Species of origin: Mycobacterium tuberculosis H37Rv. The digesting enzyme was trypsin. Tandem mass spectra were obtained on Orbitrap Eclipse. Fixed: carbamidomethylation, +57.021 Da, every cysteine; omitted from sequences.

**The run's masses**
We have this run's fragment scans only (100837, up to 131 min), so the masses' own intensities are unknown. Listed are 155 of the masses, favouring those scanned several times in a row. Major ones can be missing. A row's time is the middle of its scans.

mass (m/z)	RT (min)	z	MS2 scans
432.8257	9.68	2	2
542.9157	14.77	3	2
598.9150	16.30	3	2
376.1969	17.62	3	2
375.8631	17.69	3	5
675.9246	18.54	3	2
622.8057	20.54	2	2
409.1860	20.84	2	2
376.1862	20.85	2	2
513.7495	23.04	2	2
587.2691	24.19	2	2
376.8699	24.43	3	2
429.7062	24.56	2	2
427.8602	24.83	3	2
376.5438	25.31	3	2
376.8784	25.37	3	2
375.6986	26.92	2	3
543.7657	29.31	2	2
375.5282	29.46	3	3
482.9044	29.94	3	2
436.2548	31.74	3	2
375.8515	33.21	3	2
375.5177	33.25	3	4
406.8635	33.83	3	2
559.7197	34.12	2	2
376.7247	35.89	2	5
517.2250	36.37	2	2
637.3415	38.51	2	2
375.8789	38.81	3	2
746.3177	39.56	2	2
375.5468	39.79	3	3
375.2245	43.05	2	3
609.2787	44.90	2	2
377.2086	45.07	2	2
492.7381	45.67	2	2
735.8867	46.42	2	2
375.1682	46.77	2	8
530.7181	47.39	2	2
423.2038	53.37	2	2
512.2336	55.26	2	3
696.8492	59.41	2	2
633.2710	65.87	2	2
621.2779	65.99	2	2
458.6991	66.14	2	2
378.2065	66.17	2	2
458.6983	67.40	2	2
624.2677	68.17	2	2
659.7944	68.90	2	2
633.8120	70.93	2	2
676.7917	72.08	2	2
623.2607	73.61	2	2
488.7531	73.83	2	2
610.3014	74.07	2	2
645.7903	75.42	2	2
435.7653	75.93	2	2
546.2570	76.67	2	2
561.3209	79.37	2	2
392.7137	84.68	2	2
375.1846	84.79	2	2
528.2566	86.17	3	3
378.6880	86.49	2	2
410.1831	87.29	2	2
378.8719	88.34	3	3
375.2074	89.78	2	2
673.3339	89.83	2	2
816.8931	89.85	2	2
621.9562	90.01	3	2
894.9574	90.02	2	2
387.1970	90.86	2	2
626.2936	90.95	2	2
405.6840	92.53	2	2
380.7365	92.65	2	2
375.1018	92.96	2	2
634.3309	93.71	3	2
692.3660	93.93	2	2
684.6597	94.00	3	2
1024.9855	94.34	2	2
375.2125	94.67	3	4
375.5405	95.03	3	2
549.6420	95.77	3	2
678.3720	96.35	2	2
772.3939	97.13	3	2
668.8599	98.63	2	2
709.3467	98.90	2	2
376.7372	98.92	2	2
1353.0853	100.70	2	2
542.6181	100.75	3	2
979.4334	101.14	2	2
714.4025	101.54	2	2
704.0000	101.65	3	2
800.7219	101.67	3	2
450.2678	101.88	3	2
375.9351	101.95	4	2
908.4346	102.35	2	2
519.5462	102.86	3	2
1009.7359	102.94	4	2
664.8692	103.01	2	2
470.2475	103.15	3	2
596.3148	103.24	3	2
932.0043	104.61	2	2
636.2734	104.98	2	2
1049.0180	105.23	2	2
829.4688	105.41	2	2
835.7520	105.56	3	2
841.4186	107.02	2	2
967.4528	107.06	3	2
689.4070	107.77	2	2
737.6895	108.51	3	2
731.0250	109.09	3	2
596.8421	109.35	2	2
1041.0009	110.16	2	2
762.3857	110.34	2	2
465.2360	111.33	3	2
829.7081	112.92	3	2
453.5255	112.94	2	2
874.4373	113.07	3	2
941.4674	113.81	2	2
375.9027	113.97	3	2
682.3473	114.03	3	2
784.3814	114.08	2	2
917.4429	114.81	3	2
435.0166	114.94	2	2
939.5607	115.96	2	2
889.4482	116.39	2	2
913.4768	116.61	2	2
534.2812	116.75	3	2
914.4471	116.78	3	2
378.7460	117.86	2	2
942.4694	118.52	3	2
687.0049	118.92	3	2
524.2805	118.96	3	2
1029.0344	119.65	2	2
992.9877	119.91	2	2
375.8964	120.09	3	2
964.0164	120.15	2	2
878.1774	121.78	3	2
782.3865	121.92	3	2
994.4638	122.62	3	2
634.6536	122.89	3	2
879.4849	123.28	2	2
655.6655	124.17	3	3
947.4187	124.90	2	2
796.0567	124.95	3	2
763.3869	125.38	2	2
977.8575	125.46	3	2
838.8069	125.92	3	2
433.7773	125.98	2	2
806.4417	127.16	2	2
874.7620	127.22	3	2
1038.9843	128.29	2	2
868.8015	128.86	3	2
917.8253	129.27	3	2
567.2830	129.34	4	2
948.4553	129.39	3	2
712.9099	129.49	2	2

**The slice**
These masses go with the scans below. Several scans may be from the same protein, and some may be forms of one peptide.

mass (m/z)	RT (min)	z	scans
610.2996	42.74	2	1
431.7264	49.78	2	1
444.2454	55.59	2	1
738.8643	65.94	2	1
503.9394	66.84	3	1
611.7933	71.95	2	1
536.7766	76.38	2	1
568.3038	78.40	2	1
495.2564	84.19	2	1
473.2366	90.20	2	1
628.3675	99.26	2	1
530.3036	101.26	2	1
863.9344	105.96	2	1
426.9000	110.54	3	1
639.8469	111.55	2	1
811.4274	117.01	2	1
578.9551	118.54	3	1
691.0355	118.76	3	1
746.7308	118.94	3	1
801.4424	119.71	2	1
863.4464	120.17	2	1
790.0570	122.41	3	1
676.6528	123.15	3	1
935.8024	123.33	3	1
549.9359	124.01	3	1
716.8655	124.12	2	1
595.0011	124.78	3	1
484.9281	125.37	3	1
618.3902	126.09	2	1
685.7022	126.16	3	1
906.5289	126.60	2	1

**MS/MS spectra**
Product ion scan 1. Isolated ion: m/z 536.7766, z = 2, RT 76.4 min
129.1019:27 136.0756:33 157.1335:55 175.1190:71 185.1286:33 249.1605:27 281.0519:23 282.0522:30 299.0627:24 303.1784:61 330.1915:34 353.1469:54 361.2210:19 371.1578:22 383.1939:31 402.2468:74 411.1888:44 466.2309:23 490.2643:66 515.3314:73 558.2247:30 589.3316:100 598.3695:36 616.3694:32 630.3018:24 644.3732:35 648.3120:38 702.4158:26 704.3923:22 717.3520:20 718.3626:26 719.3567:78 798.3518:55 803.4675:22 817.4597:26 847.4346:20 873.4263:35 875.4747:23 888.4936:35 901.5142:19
Fragment matches:
- 175.1190: y1
- 303.1784: y3
- 402.2468: y4
- 515.3314: y5
- 411.1888: b4
- 558.2247: b5
- 598.3695: y6-CH4SO
- 383.1939: a4
Best candidate: [Gln->pyro-Glu]-QADLM[Oxidation]IVAGR, 99%

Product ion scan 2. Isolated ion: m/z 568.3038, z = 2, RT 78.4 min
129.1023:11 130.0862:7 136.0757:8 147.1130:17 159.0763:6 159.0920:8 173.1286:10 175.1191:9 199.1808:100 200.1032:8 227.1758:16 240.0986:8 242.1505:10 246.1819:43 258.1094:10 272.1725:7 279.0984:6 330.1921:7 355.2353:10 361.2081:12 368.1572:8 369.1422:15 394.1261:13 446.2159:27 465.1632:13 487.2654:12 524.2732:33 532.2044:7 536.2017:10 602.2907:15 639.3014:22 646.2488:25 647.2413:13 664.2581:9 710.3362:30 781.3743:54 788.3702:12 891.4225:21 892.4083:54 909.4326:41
Fragment matches:
- 147.1130: y1
- 246.1819: y2
- 361.2081: y3
- 524.2732: y4
- 639.3014: y5
- 710.3362: y6
- 781.3743: y7
- 909.4326: y8
- 227.1758: b2
- 355.2353: b3
- 129.1023: y1-H2O
- 130.0862: y1-NH3
- 891.4225: y8-H2O
- 892.4083: y8-NH3
- 446.2159: y8-H2O++
- 199.1808: a2
- 200.1032: int(QA)
- 242.1505: int(IQ)
- 258.1094: int(AAD)
- 279.0984: int(DY)
- 394.1261: int(DYD)
- 465.1632: int(ADYD)
- 136.0757: imm Y
Best candidate: LIQAADYDVK, 99%

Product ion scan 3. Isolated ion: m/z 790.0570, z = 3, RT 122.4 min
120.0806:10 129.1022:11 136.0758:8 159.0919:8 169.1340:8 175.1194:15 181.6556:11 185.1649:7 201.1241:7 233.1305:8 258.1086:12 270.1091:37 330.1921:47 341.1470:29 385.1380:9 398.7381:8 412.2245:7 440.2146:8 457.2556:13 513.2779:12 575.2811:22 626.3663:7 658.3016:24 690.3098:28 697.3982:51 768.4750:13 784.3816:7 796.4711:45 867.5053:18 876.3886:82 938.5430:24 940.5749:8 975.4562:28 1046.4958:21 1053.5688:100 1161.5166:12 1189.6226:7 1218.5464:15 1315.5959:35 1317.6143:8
Fragment matches:
- 175.1194: y1
- 575.2811: y5
- 690.3098: y6
- 876.3886: y7
- 975.4562: y8
- 1046.4958: y9
- 1161.5166: y10
- 1218.5464: y11
- 1315.5959: y12
- 658.3016: y12++
- 513.2779: b4
- 626.3663: b5
- 697.3982: b6
- 796.4711: b7
- 398.7381: b7++
- 867.5053: b8
- 938.5430: b9
- 1053.5688: b10
- 1189.6226: b12-H2O
- 768.4750: a7
- 784.3816: precursor-NH3+++
- 258.1086: int(AAD)
- 270.1091: int(DPG)
- 341.1470: int(ADPG)
- 385.1380: int(DPGD)
- 440.2146: int(PGDAV)
- 159.0919: imm W
Best candidate: RLQDLAVAADPGDAVWDEAAER, 99%

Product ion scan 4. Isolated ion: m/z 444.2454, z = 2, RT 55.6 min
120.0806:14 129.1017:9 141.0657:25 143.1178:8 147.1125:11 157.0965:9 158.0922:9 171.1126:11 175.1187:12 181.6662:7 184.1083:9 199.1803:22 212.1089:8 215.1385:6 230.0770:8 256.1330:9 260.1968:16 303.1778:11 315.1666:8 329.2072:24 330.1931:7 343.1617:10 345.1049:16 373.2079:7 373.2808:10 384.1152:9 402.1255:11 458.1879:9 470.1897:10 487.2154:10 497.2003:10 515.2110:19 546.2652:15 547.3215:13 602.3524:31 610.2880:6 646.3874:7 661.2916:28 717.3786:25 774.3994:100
Fragment matches:
- 147.1125: y1
- 260.1968: y2
- 373.2808: y3
- 602.3524: y6
- 717.3786: y7
- 774.3994: y8
- 171.1126: b2
- 343.1617: b4
- 515.2110: b6
- 129.1017: y1-H2O
- 497.2003: b6-H2O
- 610.2880: b7-H2O
- 143.1178: a2
- 315.1666: a4
- 487.2154: a6
- 230.0770: int(GDG)
- 345.1049: int(DGGD)
Best candidate: IGDGGDLLK, 99%

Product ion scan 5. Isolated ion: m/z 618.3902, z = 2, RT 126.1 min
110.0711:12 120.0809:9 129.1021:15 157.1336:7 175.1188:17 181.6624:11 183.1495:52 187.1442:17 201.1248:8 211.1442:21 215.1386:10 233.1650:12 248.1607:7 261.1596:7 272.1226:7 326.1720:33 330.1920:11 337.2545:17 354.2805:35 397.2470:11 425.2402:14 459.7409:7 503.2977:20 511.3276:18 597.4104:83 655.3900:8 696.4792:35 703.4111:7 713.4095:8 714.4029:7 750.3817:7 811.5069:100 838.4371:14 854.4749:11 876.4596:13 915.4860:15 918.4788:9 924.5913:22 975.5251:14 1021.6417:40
Fragment matches:
- 175.1188: y1
- 597.4104: y5
- 696.4792: y6
- 811.5069: y7
- 924.5913: y8
- 1021.6417: y9
- 511.3276: y9++
- 215.1386: b2
- 397.2470: y7-H2O++
- 187.1442: a2
- 183.1495: int(PI-CO)
- 211.1442: int(PI)
- 326.1720: int(PID)
- 425.2402: int(PIDV)
Best candidate: ITPIDVPLIVR, 99%

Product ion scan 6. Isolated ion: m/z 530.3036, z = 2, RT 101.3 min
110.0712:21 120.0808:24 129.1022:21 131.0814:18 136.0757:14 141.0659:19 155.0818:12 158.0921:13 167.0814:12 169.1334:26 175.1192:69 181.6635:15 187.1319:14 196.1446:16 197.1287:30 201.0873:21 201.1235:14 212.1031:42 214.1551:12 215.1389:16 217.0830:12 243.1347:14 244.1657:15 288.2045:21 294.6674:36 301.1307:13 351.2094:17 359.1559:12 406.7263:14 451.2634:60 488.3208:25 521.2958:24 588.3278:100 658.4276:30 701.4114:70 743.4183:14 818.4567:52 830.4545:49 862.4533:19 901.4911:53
Fragment matches:
- 175.1192: y1
- 288.2045: y2
- 488.3208: y4
- 658.4276: y6
- 818.4567: y7
- 158.0921: y1-NH3
- 214.1551: a2
- 521.2958: precursor-H2O++
Best candidate: QLCGLTVLR, 99%
Probably mixed in: GTAELHYLR [z=2] - b4 359.1559, y4 588.3278, y5 701.4114, y6 830.4545, y7 901.4911

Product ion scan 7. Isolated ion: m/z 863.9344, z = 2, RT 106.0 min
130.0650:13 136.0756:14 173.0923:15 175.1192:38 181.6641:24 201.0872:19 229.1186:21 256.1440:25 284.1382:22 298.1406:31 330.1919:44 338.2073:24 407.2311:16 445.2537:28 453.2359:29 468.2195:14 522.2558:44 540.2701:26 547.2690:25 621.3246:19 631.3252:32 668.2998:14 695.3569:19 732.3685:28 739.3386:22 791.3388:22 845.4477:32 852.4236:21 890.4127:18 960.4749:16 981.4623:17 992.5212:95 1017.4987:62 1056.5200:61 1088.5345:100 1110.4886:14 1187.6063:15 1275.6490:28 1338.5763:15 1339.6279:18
Fragment matches:
- 175.1192: y1
- 445.2537: y4
- 631.3252: y6
- 732.3685: y7
- 845.4477: y8
- 960.4749: y9
- 1017.4987: y10
- 1088.5345: y11
- 1187.6063: y12
- 338.2073: b3
- 453.2359: b4
- 540.2701: b5
- 522.2558: b5-H2O
- 621.3246: b6-H2O
- 173.0923: int(EA-CO)
- 201.0872: int(EA)
- 229.1186: int(LD)
Best candidate: [Gln->pyro-Glu]-QLLDSVAGDLTGEAAQR, 99%
Probably mixed in: STAHAAEALECLGGNGYVEDSGMPR [z=3] - b5 468.2195, y5 547.2690, b7 668.2998, b8 739.3386, y7 791.3388, b9 852.4236, y8 890.4127, b10 981.4623, y10 1110.4886, y13 1338.5763

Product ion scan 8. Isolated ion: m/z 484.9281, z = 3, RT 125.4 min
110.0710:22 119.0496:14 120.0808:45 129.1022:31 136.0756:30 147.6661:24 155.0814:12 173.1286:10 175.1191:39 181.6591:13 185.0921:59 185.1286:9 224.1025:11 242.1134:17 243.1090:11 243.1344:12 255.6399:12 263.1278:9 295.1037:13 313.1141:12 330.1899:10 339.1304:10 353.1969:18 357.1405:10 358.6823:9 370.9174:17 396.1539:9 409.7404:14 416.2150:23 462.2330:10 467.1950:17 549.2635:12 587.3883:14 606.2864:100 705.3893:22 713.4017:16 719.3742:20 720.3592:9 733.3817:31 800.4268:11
Fragment matches:
- 713.4017: y7
- 800.4268: y8
- 129.1022: y1-H2O
- 110.0710: imm H
- 120.0808: imm F
Best candidate: FPSLHASPPMLAGK, 60%

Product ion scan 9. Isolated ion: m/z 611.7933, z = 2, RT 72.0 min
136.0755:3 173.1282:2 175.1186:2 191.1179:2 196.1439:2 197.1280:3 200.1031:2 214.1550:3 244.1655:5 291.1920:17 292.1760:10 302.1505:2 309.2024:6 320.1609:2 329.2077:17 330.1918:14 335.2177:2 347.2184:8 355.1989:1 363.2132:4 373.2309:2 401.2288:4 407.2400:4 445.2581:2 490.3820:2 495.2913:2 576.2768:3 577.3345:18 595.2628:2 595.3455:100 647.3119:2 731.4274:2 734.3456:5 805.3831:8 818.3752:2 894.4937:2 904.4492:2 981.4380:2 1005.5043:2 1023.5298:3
Fragment matches:
- 244.1655: y2
- 818.3752: y7
- 981.4380: y8
- 355.1989: y3-H2O
- 214.1550: a2
- 136.0755: imm Y
Best candidate: QIYDQMAEPK, 90%
Probably mixed in: AFTVASAGASADR [z=2] - y1 175.1186, b3 320.1609, y6 576.2768, y7 647.3119, y8 734.3456, y9 805.3831, y10 904.4492

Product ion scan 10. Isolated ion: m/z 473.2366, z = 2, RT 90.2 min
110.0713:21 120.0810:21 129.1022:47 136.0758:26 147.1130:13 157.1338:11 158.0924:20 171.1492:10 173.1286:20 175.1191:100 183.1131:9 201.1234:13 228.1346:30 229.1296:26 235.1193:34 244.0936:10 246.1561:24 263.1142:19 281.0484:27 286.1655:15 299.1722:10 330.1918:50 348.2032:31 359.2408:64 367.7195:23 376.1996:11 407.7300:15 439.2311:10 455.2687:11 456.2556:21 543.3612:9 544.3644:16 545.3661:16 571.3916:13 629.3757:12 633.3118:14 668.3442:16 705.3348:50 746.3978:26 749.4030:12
Fragment matches: none made
Best candidate: unidentified

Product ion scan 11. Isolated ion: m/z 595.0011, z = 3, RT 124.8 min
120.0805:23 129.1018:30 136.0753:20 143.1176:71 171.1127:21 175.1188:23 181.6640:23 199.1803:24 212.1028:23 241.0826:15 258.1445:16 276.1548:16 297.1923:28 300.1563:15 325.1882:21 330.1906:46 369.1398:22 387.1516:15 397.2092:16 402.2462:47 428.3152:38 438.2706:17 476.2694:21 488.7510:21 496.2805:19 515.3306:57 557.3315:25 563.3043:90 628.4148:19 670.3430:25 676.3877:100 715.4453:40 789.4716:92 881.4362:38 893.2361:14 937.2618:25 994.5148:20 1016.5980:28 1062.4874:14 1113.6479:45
Fragment matches:
- 276.1548: y2
- 476.2694: y4
- 563.3043: y5
- 676.3877: y6
- 789.4716: y7
- 1016.5980: y10
- 1113.6479: y11
- 557.3315: y11++
- 171.1127: b2
- 300.1563: b3
- 670.3430: b6
- 881.4362: b9
- 994.5148: b10
- 129.1018: y1-H2O
- 258.1445: y2-H2O
- 143.1176: a2
- 212.1028: int(PGG)
- 325.1882: int(LPGG)
- 369.1398: int(EEQ-H2O)
- 387.1516: int(EEQ)
- 438.2706: int(PGGIL)
Best candidate: GLEEQLPGGILLSTVEK, 99%

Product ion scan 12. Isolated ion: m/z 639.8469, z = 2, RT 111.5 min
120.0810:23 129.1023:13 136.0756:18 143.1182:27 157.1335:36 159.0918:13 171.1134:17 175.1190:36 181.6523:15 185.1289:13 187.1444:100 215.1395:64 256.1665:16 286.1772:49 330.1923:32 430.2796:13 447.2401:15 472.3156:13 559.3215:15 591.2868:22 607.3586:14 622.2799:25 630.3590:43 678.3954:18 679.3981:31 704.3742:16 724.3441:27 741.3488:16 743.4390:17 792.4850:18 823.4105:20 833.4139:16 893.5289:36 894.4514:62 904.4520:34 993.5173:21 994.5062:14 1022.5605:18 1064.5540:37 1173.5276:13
Fragment matches:
- 447.2401: y3
- 724.3441: y5
- 823.4105: y6
- 894.4514: y7
- 993.5173: y8
- 1064.5540: y9
- 215.1395: b2
- 286.1772: b3
- 129.1023: y1-H2O
- 187.1444: a2
- 136.0756: imm Y
Best candidate: TLAVAVYNHYK, 99%

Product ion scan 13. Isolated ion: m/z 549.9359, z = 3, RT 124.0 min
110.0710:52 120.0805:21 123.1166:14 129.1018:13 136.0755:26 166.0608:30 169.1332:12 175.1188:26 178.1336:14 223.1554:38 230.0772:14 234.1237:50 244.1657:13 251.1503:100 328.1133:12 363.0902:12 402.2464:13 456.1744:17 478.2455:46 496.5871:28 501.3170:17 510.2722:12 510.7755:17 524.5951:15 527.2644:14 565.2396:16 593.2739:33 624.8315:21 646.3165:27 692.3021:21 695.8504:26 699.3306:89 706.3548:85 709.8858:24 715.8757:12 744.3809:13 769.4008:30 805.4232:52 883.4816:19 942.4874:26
Fragment matches:
- 175.1188: y1
- 478.2455: y4
- 593.2739: y5
- 706.3548: y6
- 805.4232: y7
- 942.4874: y8
- 699.3306: y12++
- 251.1503: b2
- 527.2644: y9-NH3++
- 223.1554: a2
- 328.1133: int(PDD)
- 456.1744: int(PDDQ)
- 692.3021: int(PDDQHV)
- 110.0710: imm H
Best candidate: LHPDDQHVIDAMTR, 99%

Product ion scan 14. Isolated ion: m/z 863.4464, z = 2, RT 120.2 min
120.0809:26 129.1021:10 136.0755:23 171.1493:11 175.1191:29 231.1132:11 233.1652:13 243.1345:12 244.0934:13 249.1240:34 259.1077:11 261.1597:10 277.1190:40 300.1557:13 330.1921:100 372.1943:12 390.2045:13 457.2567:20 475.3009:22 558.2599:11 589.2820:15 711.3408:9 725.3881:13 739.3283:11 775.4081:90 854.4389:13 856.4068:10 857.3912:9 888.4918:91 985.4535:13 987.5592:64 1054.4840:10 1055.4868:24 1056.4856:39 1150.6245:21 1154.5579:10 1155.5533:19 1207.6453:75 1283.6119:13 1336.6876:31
Fragment matches:
- 175.1191: y1
- 475.3009: y4
- 775.4081: y7
- 888.4918: y8
- 987.5592: y9
- 1150.6245: y10
- 1207.6453: y11
- 1336.6876: y12
- 725.3881: y13++
- 277.1190: b2
- 390.2045: b3
- 739.3283: b6
- 259.1077: b2-H2O
- 372.1943: b3-H2O
- 558.2599: b5-H2O
- 249.1240: a2
- 711.3408: a6
- 854.4389: precursor-H2O++
- 233.1652: int(FL-CO)
- 243.1345: int(LE)
- 244.0934: int(QD)
- 261.1597: int(FL)
- 300.1557: int(LEG)
- 120.0809: imm F
- 136.0755: imm Y
Best candidate: EFLEGYVIGQDTAKR, 99%

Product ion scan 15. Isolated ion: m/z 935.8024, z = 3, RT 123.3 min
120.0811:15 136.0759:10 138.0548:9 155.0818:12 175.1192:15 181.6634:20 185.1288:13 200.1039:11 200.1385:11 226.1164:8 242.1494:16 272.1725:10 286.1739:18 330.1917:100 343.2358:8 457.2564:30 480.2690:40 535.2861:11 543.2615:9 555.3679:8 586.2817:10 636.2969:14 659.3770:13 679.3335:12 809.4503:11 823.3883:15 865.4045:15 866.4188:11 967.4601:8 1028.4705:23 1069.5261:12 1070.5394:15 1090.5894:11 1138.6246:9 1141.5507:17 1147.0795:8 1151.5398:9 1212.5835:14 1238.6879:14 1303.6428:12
Fragment matches:
- 175.1192: y1
- 636.2969: y5
- 865.4045: y7
- 1028.4705: y8
- 1141.5507: y9
- 1212.5835: y10
- 200.1039: b2
- 1069.5261: b10
- 136.0759: imm Y
Best candidate: AQEAIEGDRVPGAANIALYTQGMCLR at M+1, 85%

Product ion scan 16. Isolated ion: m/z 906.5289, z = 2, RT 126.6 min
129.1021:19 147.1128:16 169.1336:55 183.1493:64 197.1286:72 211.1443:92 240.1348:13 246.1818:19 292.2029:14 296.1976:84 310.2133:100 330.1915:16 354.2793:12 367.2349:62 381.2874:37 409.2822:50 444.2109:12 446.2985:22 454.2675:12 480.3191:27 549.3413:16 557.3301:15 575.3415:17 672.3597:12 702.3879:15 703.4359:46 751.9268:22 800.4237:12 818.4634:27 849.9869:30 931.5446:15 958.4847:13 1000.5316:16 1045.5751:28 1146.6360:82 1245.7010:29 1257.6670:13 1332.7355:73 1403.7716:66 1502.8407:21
Fragment matches:
- 147.1128: y1
- 246.1818: y2
- 446.2985: y4
- 575.3415: y5
- 703.4359: y6
- 818.4634: y7
- 931.5446: y8
- 1146.6360: y10
- 1245.7010: y11
- 1332.7355: y12
- 1403.7716: y13
- 702.3879: y13++
- 1502.8407: y14
- 751.9268: y14++
- 849.9869: y16++
- 211.1443: b2
- 310.2133: b3
- 409.2822: b4
- 480.3191: b5
- 129.1021: y1-H2O
- 557.3301: y5-H2O
- 292.2029: b3-H2O
- 549.3413: b6-H2O
- 183.1493: a2
- 381.2874: a4
- 169.1336: int(PV-CO)
- 197.1286: int(PV)
- 296.1976: int(PVV)
- 367.2349: int(PVVA)
- 444.2109: int(TNLD)
- 454.2675: int(PVVAS)
Best candidate: LPVVASVTNLDKESLVK, 99%

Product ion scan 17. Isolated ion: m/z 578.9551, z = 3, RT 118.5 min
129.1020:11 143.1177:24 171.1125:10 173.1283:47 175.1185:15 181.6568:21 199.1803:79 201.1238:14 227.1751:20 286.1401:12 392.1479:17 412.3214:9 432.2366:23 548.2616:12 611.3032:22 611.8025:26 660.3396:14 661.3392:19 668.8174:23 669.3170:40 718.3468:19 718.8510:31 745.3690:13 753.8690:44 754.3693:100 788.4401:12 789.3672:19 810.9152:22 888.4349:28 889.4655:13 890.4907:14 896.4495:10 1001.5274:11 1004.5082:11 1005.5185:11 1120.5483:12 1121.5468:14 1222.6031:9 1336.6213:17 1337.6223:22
Fragment matches:
- 175.1185: y1
- 789.3672: y6
- 888.4349: y7
- 1001.5274: y8
- 718.3468: y12++
- 201.1238: b2
- 173.1283: a2
- 718.8510: y12++ iso1
Best candidate: TVVSTDMLVQDSHFR, 90%

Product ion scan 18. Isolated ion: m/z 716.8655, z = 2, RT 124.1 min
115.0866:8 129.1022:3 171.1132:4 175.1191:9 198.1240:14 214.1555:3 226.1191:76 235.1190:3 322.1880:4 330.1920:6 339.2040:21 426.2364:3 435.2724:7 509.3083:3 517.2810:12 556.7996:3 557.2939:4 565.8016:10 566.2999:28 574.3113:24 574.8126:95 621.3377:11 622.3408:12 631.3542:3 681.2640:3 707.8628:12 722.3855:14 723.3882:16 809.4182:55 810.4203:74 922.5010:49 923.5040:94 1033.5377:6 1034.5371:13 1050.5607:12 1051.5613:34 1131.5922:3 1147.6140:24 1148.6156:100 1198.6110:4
Fragment matches:
- 175.1191: y1
- 1051.5613: y9
- 1198.6110: y10
- 235.1190: b2
- 1033.5377: y9-H2O
- 707.8628: precursor-H2O++
Best candidate: HPFDAELVSYVR, 90%
Probably mixed in: LGIPQISTGELFR [z=2] - b2 171.1132, y2 322.1880, y3 435.2724, b5 509.3083, y5 621.3377, y6 722.3855, y7 809.4182, y8 922.5010, y9 1050.5607, y10 1147.6140

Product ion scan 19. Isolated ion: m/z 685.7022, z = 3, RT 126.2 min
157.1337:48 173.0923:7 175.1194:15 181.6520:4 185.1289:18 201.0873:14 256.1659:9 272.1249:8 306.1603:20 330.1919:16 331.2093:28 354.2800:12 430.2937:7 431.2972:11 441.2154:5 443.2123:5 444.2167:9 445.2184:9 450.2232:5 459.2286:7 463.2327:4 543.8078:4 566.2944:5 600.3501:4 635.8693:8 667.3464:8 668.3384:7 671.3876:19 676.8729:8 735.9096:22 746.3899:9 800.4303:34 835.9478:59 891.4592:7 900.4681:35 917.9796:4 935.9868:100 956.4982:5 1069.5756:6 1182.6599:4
Fragment matches:
- 175.1194: y1
- 306.1603: y2
- 746.3899: y6
- 543.8078: y9++
- 600.3501: y10++
- 635.8693: y11++
- 671.3876: y12++
- 735.9096: y13++
- 800.4303: y14++
- 835.9478: y15++
- 900.4681: y16++
- 935.9868: y17++
- 185.1289: b2
- 256.1659: b3
- 956.4982: y8-NH3
- 1069.5756: y9-NH3
- 1182.6599: y10-NH3
- 891.4592: y16-H2O++
- 157.1337: a2
- 173.0923: int(AE-CO)
- 201.0873: int(AE)
- 272.1249: int(AEA)
Best candidate: AIAEAEEAALLARPTIEMR, 99%

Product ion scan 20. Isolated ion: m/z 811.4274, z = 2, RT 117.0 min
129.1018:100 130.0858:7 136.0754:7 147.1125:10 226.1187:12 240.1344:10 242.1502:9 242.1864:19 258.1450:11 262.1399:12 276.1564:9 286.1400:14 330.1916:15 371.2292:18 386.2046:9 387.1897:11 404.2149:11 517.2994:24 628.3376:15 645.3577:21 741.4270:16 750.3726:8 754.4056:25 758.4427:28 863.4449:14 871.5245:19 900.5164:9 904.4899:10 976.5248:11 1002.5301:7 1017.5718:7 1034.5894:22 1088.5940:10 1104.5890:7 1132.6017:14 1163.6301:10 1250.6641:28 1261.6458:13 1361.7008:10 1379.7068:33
Fragment matches:
- 147.1125: y1
- 262.1399: y2
- 628.3376: b6
- 741.4270: b7
- 904.4899: b8
- 1017.5718: b9
- 1132.6017: b10
- 1261.6458: b11
- 129.1018: y1-H2O
- 130.0858: y1-NH3
- 136.0754: imm Y
Best candidate: RAETGIIYIDEVDK, 99%
Probably mixed in: IKESEYLLQLQEK [z=2] - b2 242.1864, y2 276.1564, b3 371.2292, y3 404.2149, y4 517.2994, y5 645.3577, b6 750.3726, y6 758.4427, y7 871.5245, y8 1034.5894, b9 1104.5890, y9 1163.6301, y10 1250.6641, y11 1379.7068

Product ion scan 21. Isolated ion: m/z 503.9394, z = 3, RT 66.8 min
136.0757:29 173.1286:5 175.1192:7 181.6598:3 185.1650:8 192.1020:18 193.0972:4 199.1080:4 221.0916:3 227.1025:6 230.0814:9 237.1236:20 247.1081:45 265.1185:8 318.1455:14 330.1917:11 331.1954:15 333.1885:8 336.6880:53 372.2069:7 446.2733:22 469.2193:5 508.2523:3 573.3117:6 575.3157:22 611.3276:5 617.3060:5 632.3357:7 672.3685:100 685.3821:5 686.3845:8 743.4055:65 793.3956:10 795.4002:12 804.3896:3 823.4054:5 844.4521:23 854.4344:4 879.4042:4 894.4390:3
Fragment matches:
- 175.1192: y1
- 611.3276: y6
Best candidate: ILEGTQASVPPQGGR, 60%
Probably mixed in: YTAPEISAR [z=2] - b2 265.1185, y3 333.1885, y4 446.2733, y5 575.3157, y6 672.3685, y7 743.4055, y8 844.4521

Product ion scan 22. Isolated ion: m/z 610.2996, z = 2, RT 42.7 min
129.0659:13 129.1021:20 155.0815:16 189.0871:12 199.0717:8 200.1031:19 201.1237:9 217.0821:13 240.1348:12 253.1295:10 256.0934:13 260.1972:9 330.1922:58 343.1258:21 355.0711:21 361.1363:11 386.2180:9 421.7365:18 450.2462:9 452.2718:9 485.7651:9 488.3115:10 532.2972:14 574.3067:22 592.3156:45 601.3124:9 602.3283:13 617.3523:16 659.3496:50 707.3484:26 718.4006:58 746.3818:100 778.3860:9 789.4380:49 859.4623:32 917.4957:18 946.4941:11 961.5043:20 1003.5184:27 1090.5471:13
Fragment matches:
- 602.3283: y5
- 659.3496: y6
- 746.3818: y7
- 859.4623: y8
- 946.4941: y9
- 1003.5184: y10
- 217.0821: b2
- 361.1363: b4
- 199.0717: b2-H2O
- 256.0934: b3-H2O
- 343.1258: b4-H2O
- 189.0871: a2
Best candidate: DTGSLSGGELQR, 99%

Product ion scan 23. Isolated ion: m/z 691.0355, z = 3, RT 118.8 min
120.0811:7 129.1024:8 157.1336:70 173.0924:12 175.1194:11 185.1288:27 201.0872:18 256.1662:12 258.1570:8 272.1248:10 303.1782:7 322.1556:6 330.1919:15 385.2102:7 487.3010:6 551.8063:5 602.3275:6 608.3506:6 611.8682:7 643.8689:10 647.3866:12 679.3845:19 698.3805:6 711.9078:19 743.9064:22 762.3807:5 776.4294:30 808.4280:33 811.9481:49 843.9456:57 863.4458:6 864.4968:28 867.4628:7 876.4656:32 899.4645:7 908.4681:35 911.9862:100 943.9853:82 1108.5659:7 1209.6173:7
Against scan 19, this peptide measures about 16.00 Da heavier. The peaks in common include that scan's b2, b3 and y1. Shifted by that mass, divided by the ion's charge: that scan's y2 to 322.1556, y6 to 762.3807, y9++ to 551.8063, y10++ to 608.3506, y11++ to 643.8689.
Fragment matches:
- 175.1194: y1
- 322.1556: y2
- 762.3807: y6
- 551.8063: y9++
- 608.3506: y10++
- 643.8689: y11++
- 679.3845: y12++
- 743.9064: y13++
- 808.4280: y14++
- 843.9456: y15++
- 908.4681: y16++
- 943.9853: y17++
- 185.1288: b2
- 256.1662: b3
- 385.2102: b4
- 258.1570: y2-CH4SO
- 698.3805: y6-CH4SO
- 611.8682: y11-CH4SO++
- 647.3866: y12-CH4SO++
- 711.9078: y13-CH4SO++
- 776.4294: y14-CH4SO++
- 811.9481: y15-CH4SO++
- 876.4656: y16-CH4SO++
- 899.4645: y16-H2O++
- 911.9862: y17-CH4SO++
- 157.1336: a2
- 173.0924: int(AE-CO)
- 201.0872: int(AE)
- 272.1248: int(AEA)
Best candidate: AIAEAEEAALLARPTIEM[Oxidation]R, 99%

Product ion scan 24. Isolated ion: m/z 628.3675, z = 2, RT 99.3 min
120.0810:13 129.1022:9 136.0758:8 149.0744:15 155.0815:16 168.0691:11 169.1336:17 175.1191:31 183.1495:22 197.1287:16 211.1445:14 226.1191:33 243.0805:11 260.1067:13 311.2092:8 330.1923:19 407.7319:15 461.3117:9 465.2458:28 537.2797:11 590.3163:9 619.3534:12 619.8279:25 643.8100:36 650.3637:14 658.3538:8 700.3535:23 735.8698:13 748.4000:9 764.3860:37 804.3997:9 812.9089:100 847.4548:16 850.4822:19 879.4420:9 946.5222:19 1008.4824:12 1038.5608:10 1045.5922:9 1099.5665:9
Relative to scan 16, the neutral mass is about 556.32 Da lighter. Recurring here: that scan's b2. Moved by the same mass: that scan's y10 to 590.3163 (y5 here), y13 to 847.4548 (y8 here), y14 to 946.5222 (y9 here).
Fragment matches:
- 590.3163: y5
- 847.4548: y8
- 946.5222: y9
- 1045.5922: y10
- 211.1445: b2
- 129.1022: y1-H2O
- 183.1495: a2
Best candidate: LPVVASVTNLDK, 90%

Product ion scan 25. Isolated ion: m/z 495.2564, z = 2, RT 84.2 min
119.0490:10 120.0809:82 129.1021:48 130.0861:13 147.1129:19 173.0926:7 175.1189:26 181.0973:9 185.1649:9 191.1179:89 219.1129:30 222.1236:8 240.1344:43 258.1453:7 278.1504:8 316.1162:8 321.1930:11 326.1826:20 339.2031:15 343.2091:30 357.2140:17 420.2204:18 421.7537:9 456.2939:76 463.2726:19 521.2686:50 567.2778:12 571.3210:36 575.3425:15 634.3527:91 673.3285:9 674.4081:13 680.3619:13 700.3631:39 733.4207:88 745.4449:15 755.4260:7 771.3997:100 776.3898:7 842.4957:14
Fragment matches:
- 175.1189: y1
- 343.2091: y3
- 456.2939: y4
- 571.3210: y5
- 700.3631: y6
- 771.3997: y7
- 219.1129: b2
- 326.1826: y3-NH3
- 191.1179: a2
- 316.1162: int(AED)
- 120.0809: imm F
Best candidate: AFAEDLPAR, 99%
Probably mixed in: M[Oxidation]PAVTDLVK [z=2] - y1 147.1129, y5 575.3425, y6 674.4081, y7 745.4449, y8 842.4957

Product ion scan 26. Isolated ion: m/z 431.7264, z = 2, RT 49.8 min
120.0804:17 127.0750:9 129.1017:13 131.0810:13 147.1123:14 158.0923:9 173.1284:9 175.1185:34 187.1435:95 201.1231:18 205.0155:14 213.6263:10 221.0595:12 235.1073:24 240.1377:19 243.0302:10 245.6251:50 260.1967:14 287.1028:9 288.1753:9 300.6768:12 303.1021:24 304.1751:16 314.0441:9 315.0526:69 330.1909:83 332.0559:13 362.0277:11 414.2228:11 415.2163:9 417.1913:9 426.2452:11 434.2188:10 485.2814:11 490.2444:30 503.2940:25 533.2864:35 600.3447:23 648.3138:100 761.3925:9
Fragment matches:
- 175.1185: y1
- 434.2188: y3
- 533.2864: y4
- 648.3138: y5
- 761.3925: y6
- 158.0923: y1-NH3
- 417.1913: y3-NH3
- 187.1435: a2
Best candidate: TLDVCVR, 99%

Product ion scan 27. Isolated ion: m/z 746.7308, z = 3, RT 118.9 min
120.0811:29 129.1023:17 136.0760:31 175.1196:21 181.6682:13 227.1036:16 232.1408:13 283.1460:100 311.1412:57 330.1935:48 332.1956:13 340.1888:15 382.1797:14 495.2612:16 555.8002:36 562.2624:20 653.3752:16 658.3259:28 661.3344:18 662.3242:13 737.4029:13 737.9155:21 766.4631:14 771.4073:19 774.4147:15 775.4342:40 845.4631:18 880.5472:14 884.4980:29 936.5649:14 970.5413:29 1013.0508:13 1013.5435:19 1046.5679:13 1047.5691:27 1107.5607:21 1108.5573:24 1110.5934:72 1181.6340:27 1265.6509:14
Fragment matches:
- 175.1196: y1
- 232.1408: y2
- 562.2624: y6
- 661.3344: y7
- 774.4147: y8
- 845.4631: y9
- 653.3752: b6
- 766.4631: b7
- 936.5649: b9
Best candidate: RQPATVLLGPGDDAALVSAGDGR at M+2, 90%

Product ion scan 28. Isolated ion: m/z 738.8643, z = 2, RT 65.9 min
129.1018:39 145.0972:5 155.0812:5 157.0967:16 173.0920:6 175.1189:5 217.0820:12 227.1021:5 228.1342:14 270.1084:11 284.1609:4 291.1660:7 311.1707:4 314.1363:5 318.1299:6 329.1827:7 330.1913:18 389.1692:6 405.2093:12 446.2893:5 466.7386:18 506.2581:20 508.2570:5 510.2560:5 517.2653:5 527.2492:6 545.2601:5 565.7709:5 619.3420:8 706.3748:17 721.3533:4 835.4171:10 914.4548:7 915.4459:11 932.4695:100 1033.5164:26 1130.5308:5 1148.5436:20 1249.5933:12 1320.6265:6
Fragment matches:
- 291.1660: y3
- 405.2093: y4
- 506.2581: y5
- 619.3420: y6
- 706.3748: y7
- 835.4171: y8
- 932.4695: y9
- 466.7386: y9++
- 1033.5164: y10
- 517.2653: y10++
- 1148.5436: y11
- 1249.5933: y12
- 1320.6265: y13
- 157.0967: b2
- 228.1342: b3
- 329.1827: b4
- 545.2601: b6
- 914.4548: y9-H2O
- 915.4459: y9-NH3
- 508.2570: y10-H2O++
- 1130.5308: y11-H2O
- 565.7709: y11-H2O++
- 311.1707: b4-H2O
- 527.2492: b6-H2O
- 129.1018: a2
- 145.0972: int(AT-CO)
- 155.0812: int(AT-H2O)
- 173.0920: int(AT)
- 217.0820: int(TD)
- 227.1021: int(PE)
- 314.1363: int(DTP)
- 318.1299: int(TDT)
- 389.1692: int(ATDT)
Best candidate: GVATDTPESLTNSGK, 99%

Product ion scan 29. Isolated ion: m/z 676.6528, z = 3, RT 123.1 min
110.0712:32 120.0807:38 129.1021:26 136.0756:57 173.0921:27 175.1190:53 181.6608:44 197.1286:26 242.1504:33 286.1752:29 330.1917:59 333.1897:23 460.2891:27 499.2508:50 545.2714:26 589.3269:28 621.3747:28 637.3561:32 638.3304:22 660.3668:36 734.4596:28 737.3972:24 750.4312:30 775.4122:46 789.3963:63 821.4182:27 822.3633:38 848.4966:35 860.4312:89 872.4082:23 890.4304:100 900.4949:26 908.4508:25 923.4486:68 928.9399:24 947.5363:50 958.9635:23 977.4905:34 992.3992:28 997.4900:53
Fragment matches:
- 175.1190: y1
- 992.3992: y9
- 822.3633: y14++
- 173.0921: b2
- 286.1752: b3
- 110.0712: imm H
- 136.0756: imm Y
Best candidate: TALVHITHYDNEADSADR, 90%

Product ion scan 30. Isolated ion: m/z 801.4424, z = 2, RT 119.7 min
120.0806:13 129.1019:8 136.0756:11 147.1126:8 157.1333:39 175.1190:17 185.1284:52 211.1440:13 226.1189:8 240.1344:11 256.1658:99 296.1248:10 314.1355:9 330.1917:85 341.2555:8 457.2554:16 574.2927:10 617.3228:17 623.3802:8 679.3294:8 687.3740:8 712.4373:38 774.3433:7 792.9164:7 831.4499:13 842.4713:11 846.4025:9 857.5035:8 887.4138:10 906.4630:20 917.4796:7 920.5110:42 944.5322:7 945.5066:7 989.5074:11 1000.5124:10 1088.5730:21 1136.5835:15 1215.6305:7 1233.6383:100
Fragment matches:
- 147.1126: y1
- 623.3802: y5
- 920.5110: y8
- 1136.5835: y10
- 1233.6383: y11
- 617.3228: y11++
- 185.1284: b2
- 256.1658: b3
- 129.1019: y1-H2O
- 1215.6305: y11-H2O
- 157.1333: a2
- 211.1440: int(LP)
- 296.1248: int(PSE-H2O)
- 314.1355: int(PSE)
- 687.3740: int(PAEYLL)
- 136.0756: imm Y
Best candidate: ALALPSEPAEYLLSK, 99%
Probably mixed in: AGPPTVHSEIVPAAAVPTLVDM[Oxidation]SK [z=3] - b3 226.1189, y8 906.4630, b10 989.5074, b11 1088.5730

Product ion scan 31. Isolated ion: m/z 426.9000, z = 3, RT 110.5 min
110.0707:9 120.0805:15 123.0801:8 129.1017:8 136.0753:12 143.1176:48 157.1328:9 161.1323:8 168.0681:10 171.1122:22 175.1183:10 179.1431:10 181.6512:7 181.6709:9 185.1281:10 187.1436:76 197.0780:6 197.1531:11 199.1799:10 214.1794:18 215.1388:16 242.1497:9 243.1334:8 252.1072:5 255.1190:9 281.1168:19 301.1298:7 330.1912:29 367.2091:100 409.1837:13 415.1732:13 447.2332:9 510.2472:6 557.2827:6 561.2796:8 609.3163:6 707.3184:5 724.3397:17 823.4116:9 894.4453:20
Same neutral mass as scan 12, at another charge. The peaks in common include scan 12's b2, y3, y5, y6 and y7.
Fragment matches:
- 447.2332: y3
- 561.2796: y4
- 724.3397: y5
- 823.4116: y6
- 894.4453: y7
- 215.1388: b2
- 129.1017: y1-H2O
- 707.3184: y5-NH3
- 187.1436: a2
- 242.1497: int(AVA)
- 415.1732: int(YNH)
- 110.0707: imm H
- 136.0753: imm Y
Best candidate: TLAVAVYNHYK, 99%

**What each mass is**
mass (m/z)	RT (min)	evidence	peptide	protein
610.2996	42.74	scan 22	DTGSLSGGELQR	Rv2326c
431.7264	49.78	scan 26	TLDVCVR	a variant or close relative of Probable PhiRv1 phage protein (O06614)
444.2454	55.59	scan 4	IGDGGDLLK	clpX
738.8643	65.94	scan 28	GVATDTPESLTNSGK	DUF5593 domain-containing protein (A0A045KE21)
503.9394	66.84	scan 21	ILEGTQASVPPQGGR (uncertain)	clpX, if the peptide is right
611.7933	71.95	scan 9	QIYDQMAEPK	nuoB
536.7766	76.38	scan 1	[Gln->pyro-Glu]-QADLM[Oxidation]IVAGR	nuoB
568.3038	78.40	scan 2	LIQAADYDVK	clpX
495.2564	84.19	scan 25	AFAEDLPAR	DUF5593 domain-containing protein (A0A045KE21)
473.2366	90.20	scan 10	unknown	-
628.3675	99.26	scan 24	LPVVASVTNLDK	clpX
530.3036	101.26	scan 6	QLCGLTVLR	eccA5
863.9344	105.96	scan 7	[Gln->pyro-Glu]-QLLDSVAGDLTGEAAQR	Probable PhiRv1 phage protein (O06614)
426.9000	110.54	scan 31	TLAVAVYNHYK	clpX
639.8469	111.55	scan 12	TLAVAVYNHYK	clpX
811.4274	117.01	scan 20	RAETGIIYIDEVDK	clpX
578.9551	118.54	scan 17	TVVSTDMLVQDSHFR	thiL
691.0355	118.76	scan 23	AIAEAEEAALLARPTIEM[Oxidation]R	nuoB
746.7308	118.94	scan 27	RQPATVLLGPGDDAALVSAGDGR at M+2	thiL
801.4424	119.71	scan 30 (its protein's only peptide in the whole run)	ALALPSEPAEYLLSK	cysteine-S-conjugate beta-lyase (O53620) (rests on one peptide)
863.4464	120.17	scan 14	EFLEGYVIGQDTAKR	clpX
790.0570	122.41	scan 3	RLQDLAVAADPGDAVWDEAAER	Acyl-coenzyme A thioesterase THEM4 (O06307)
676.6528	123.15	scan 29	TALVHITHYDNEADSADR	Rv2326c
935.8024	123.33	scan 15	AQEAIEGDRVPGAANIALYTQGMCLR at M+1	eccA5
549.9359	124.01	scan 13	LHPDDQHVIDAMTR	DUF5593 domain-containing protein (A0A045KE21)
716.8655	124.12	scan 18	HPFDAELVSYVR	eccA5
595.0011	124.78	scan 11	GLEEQLPGGILLSTVEK	nuoB
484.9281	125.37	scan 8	FPSLHASPPMLAGK (uncertain)	a variant or close relative of Probable PhiRv1 phage protein (O06614), if the peptide is right
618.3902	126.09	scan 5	ITPIDVPLIVR	Acyl-coenzyme A thioesterase THEM4 (O06307)
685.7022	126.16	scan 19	AIAEAEEAALLARPTIEMR	nuoB
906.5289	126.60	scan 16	LPVVASVTNLDKESLVK	clpX

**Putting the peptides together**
- Scans 1, 9, 11, 19 and 23: 4 peptides of NADH-quinone oxidoreductase subunit B (nuoB, P9WJH1). These scans cover residues 2-18, 66-75, 86-95 and 162-180 of its 184 residues.
- Scans 2, 4, 12, 14, 16, 20, 24 and 31: 7 peptides of ATP-dependent Clp protease ATP-binding subunit ClpX (clpX, P9WPB9). These scans cover residues 4-12, 69-94, 167-190 and 308-324 of its 426 residues. Scan 21 may belong here too.
- Scans 3 and 5: 2 peptides of Acyl-coenzyme A thioesterase THEM4 (Rv0356c, O06307). These scans cover residues 42-63 and 164-174 of its 214 residues.
- Scans 6, 15 and 18: 3 peptides of ESX-5 secretion system protein EccA5 (eccA5, P9WPI1). These scans cover residues 142-153, 206-231 and 373-381 of its 610 residues.
- Scans 7 and 26: 2 peptides of Probable PhiRv1 phage protein (Rv1576c, O06614) or of its close relatives. Scan 8 may belong here too.
- Scans 13, 25 and 28: 3 peptides of DUF5593 domain-containing protein (A4S10_03817, A0A045KE21). These scans cover residues 110-124, 135-143 and 268-281 of its 345 residues.
- Scans 17 and 27: 2 peptides of Thiamine-monophosphate kinase (thiL, P9WG71). These scans cover residues 32-69 of its 333 residues.
- Scans 22 and 29: 2 peptides of Uncharacterized ABC transporter ATP-binding protein Rv2326c (Rv2326c, P9WQI7). These scans cover residues 370-381 and 425-442 of its 697 residues.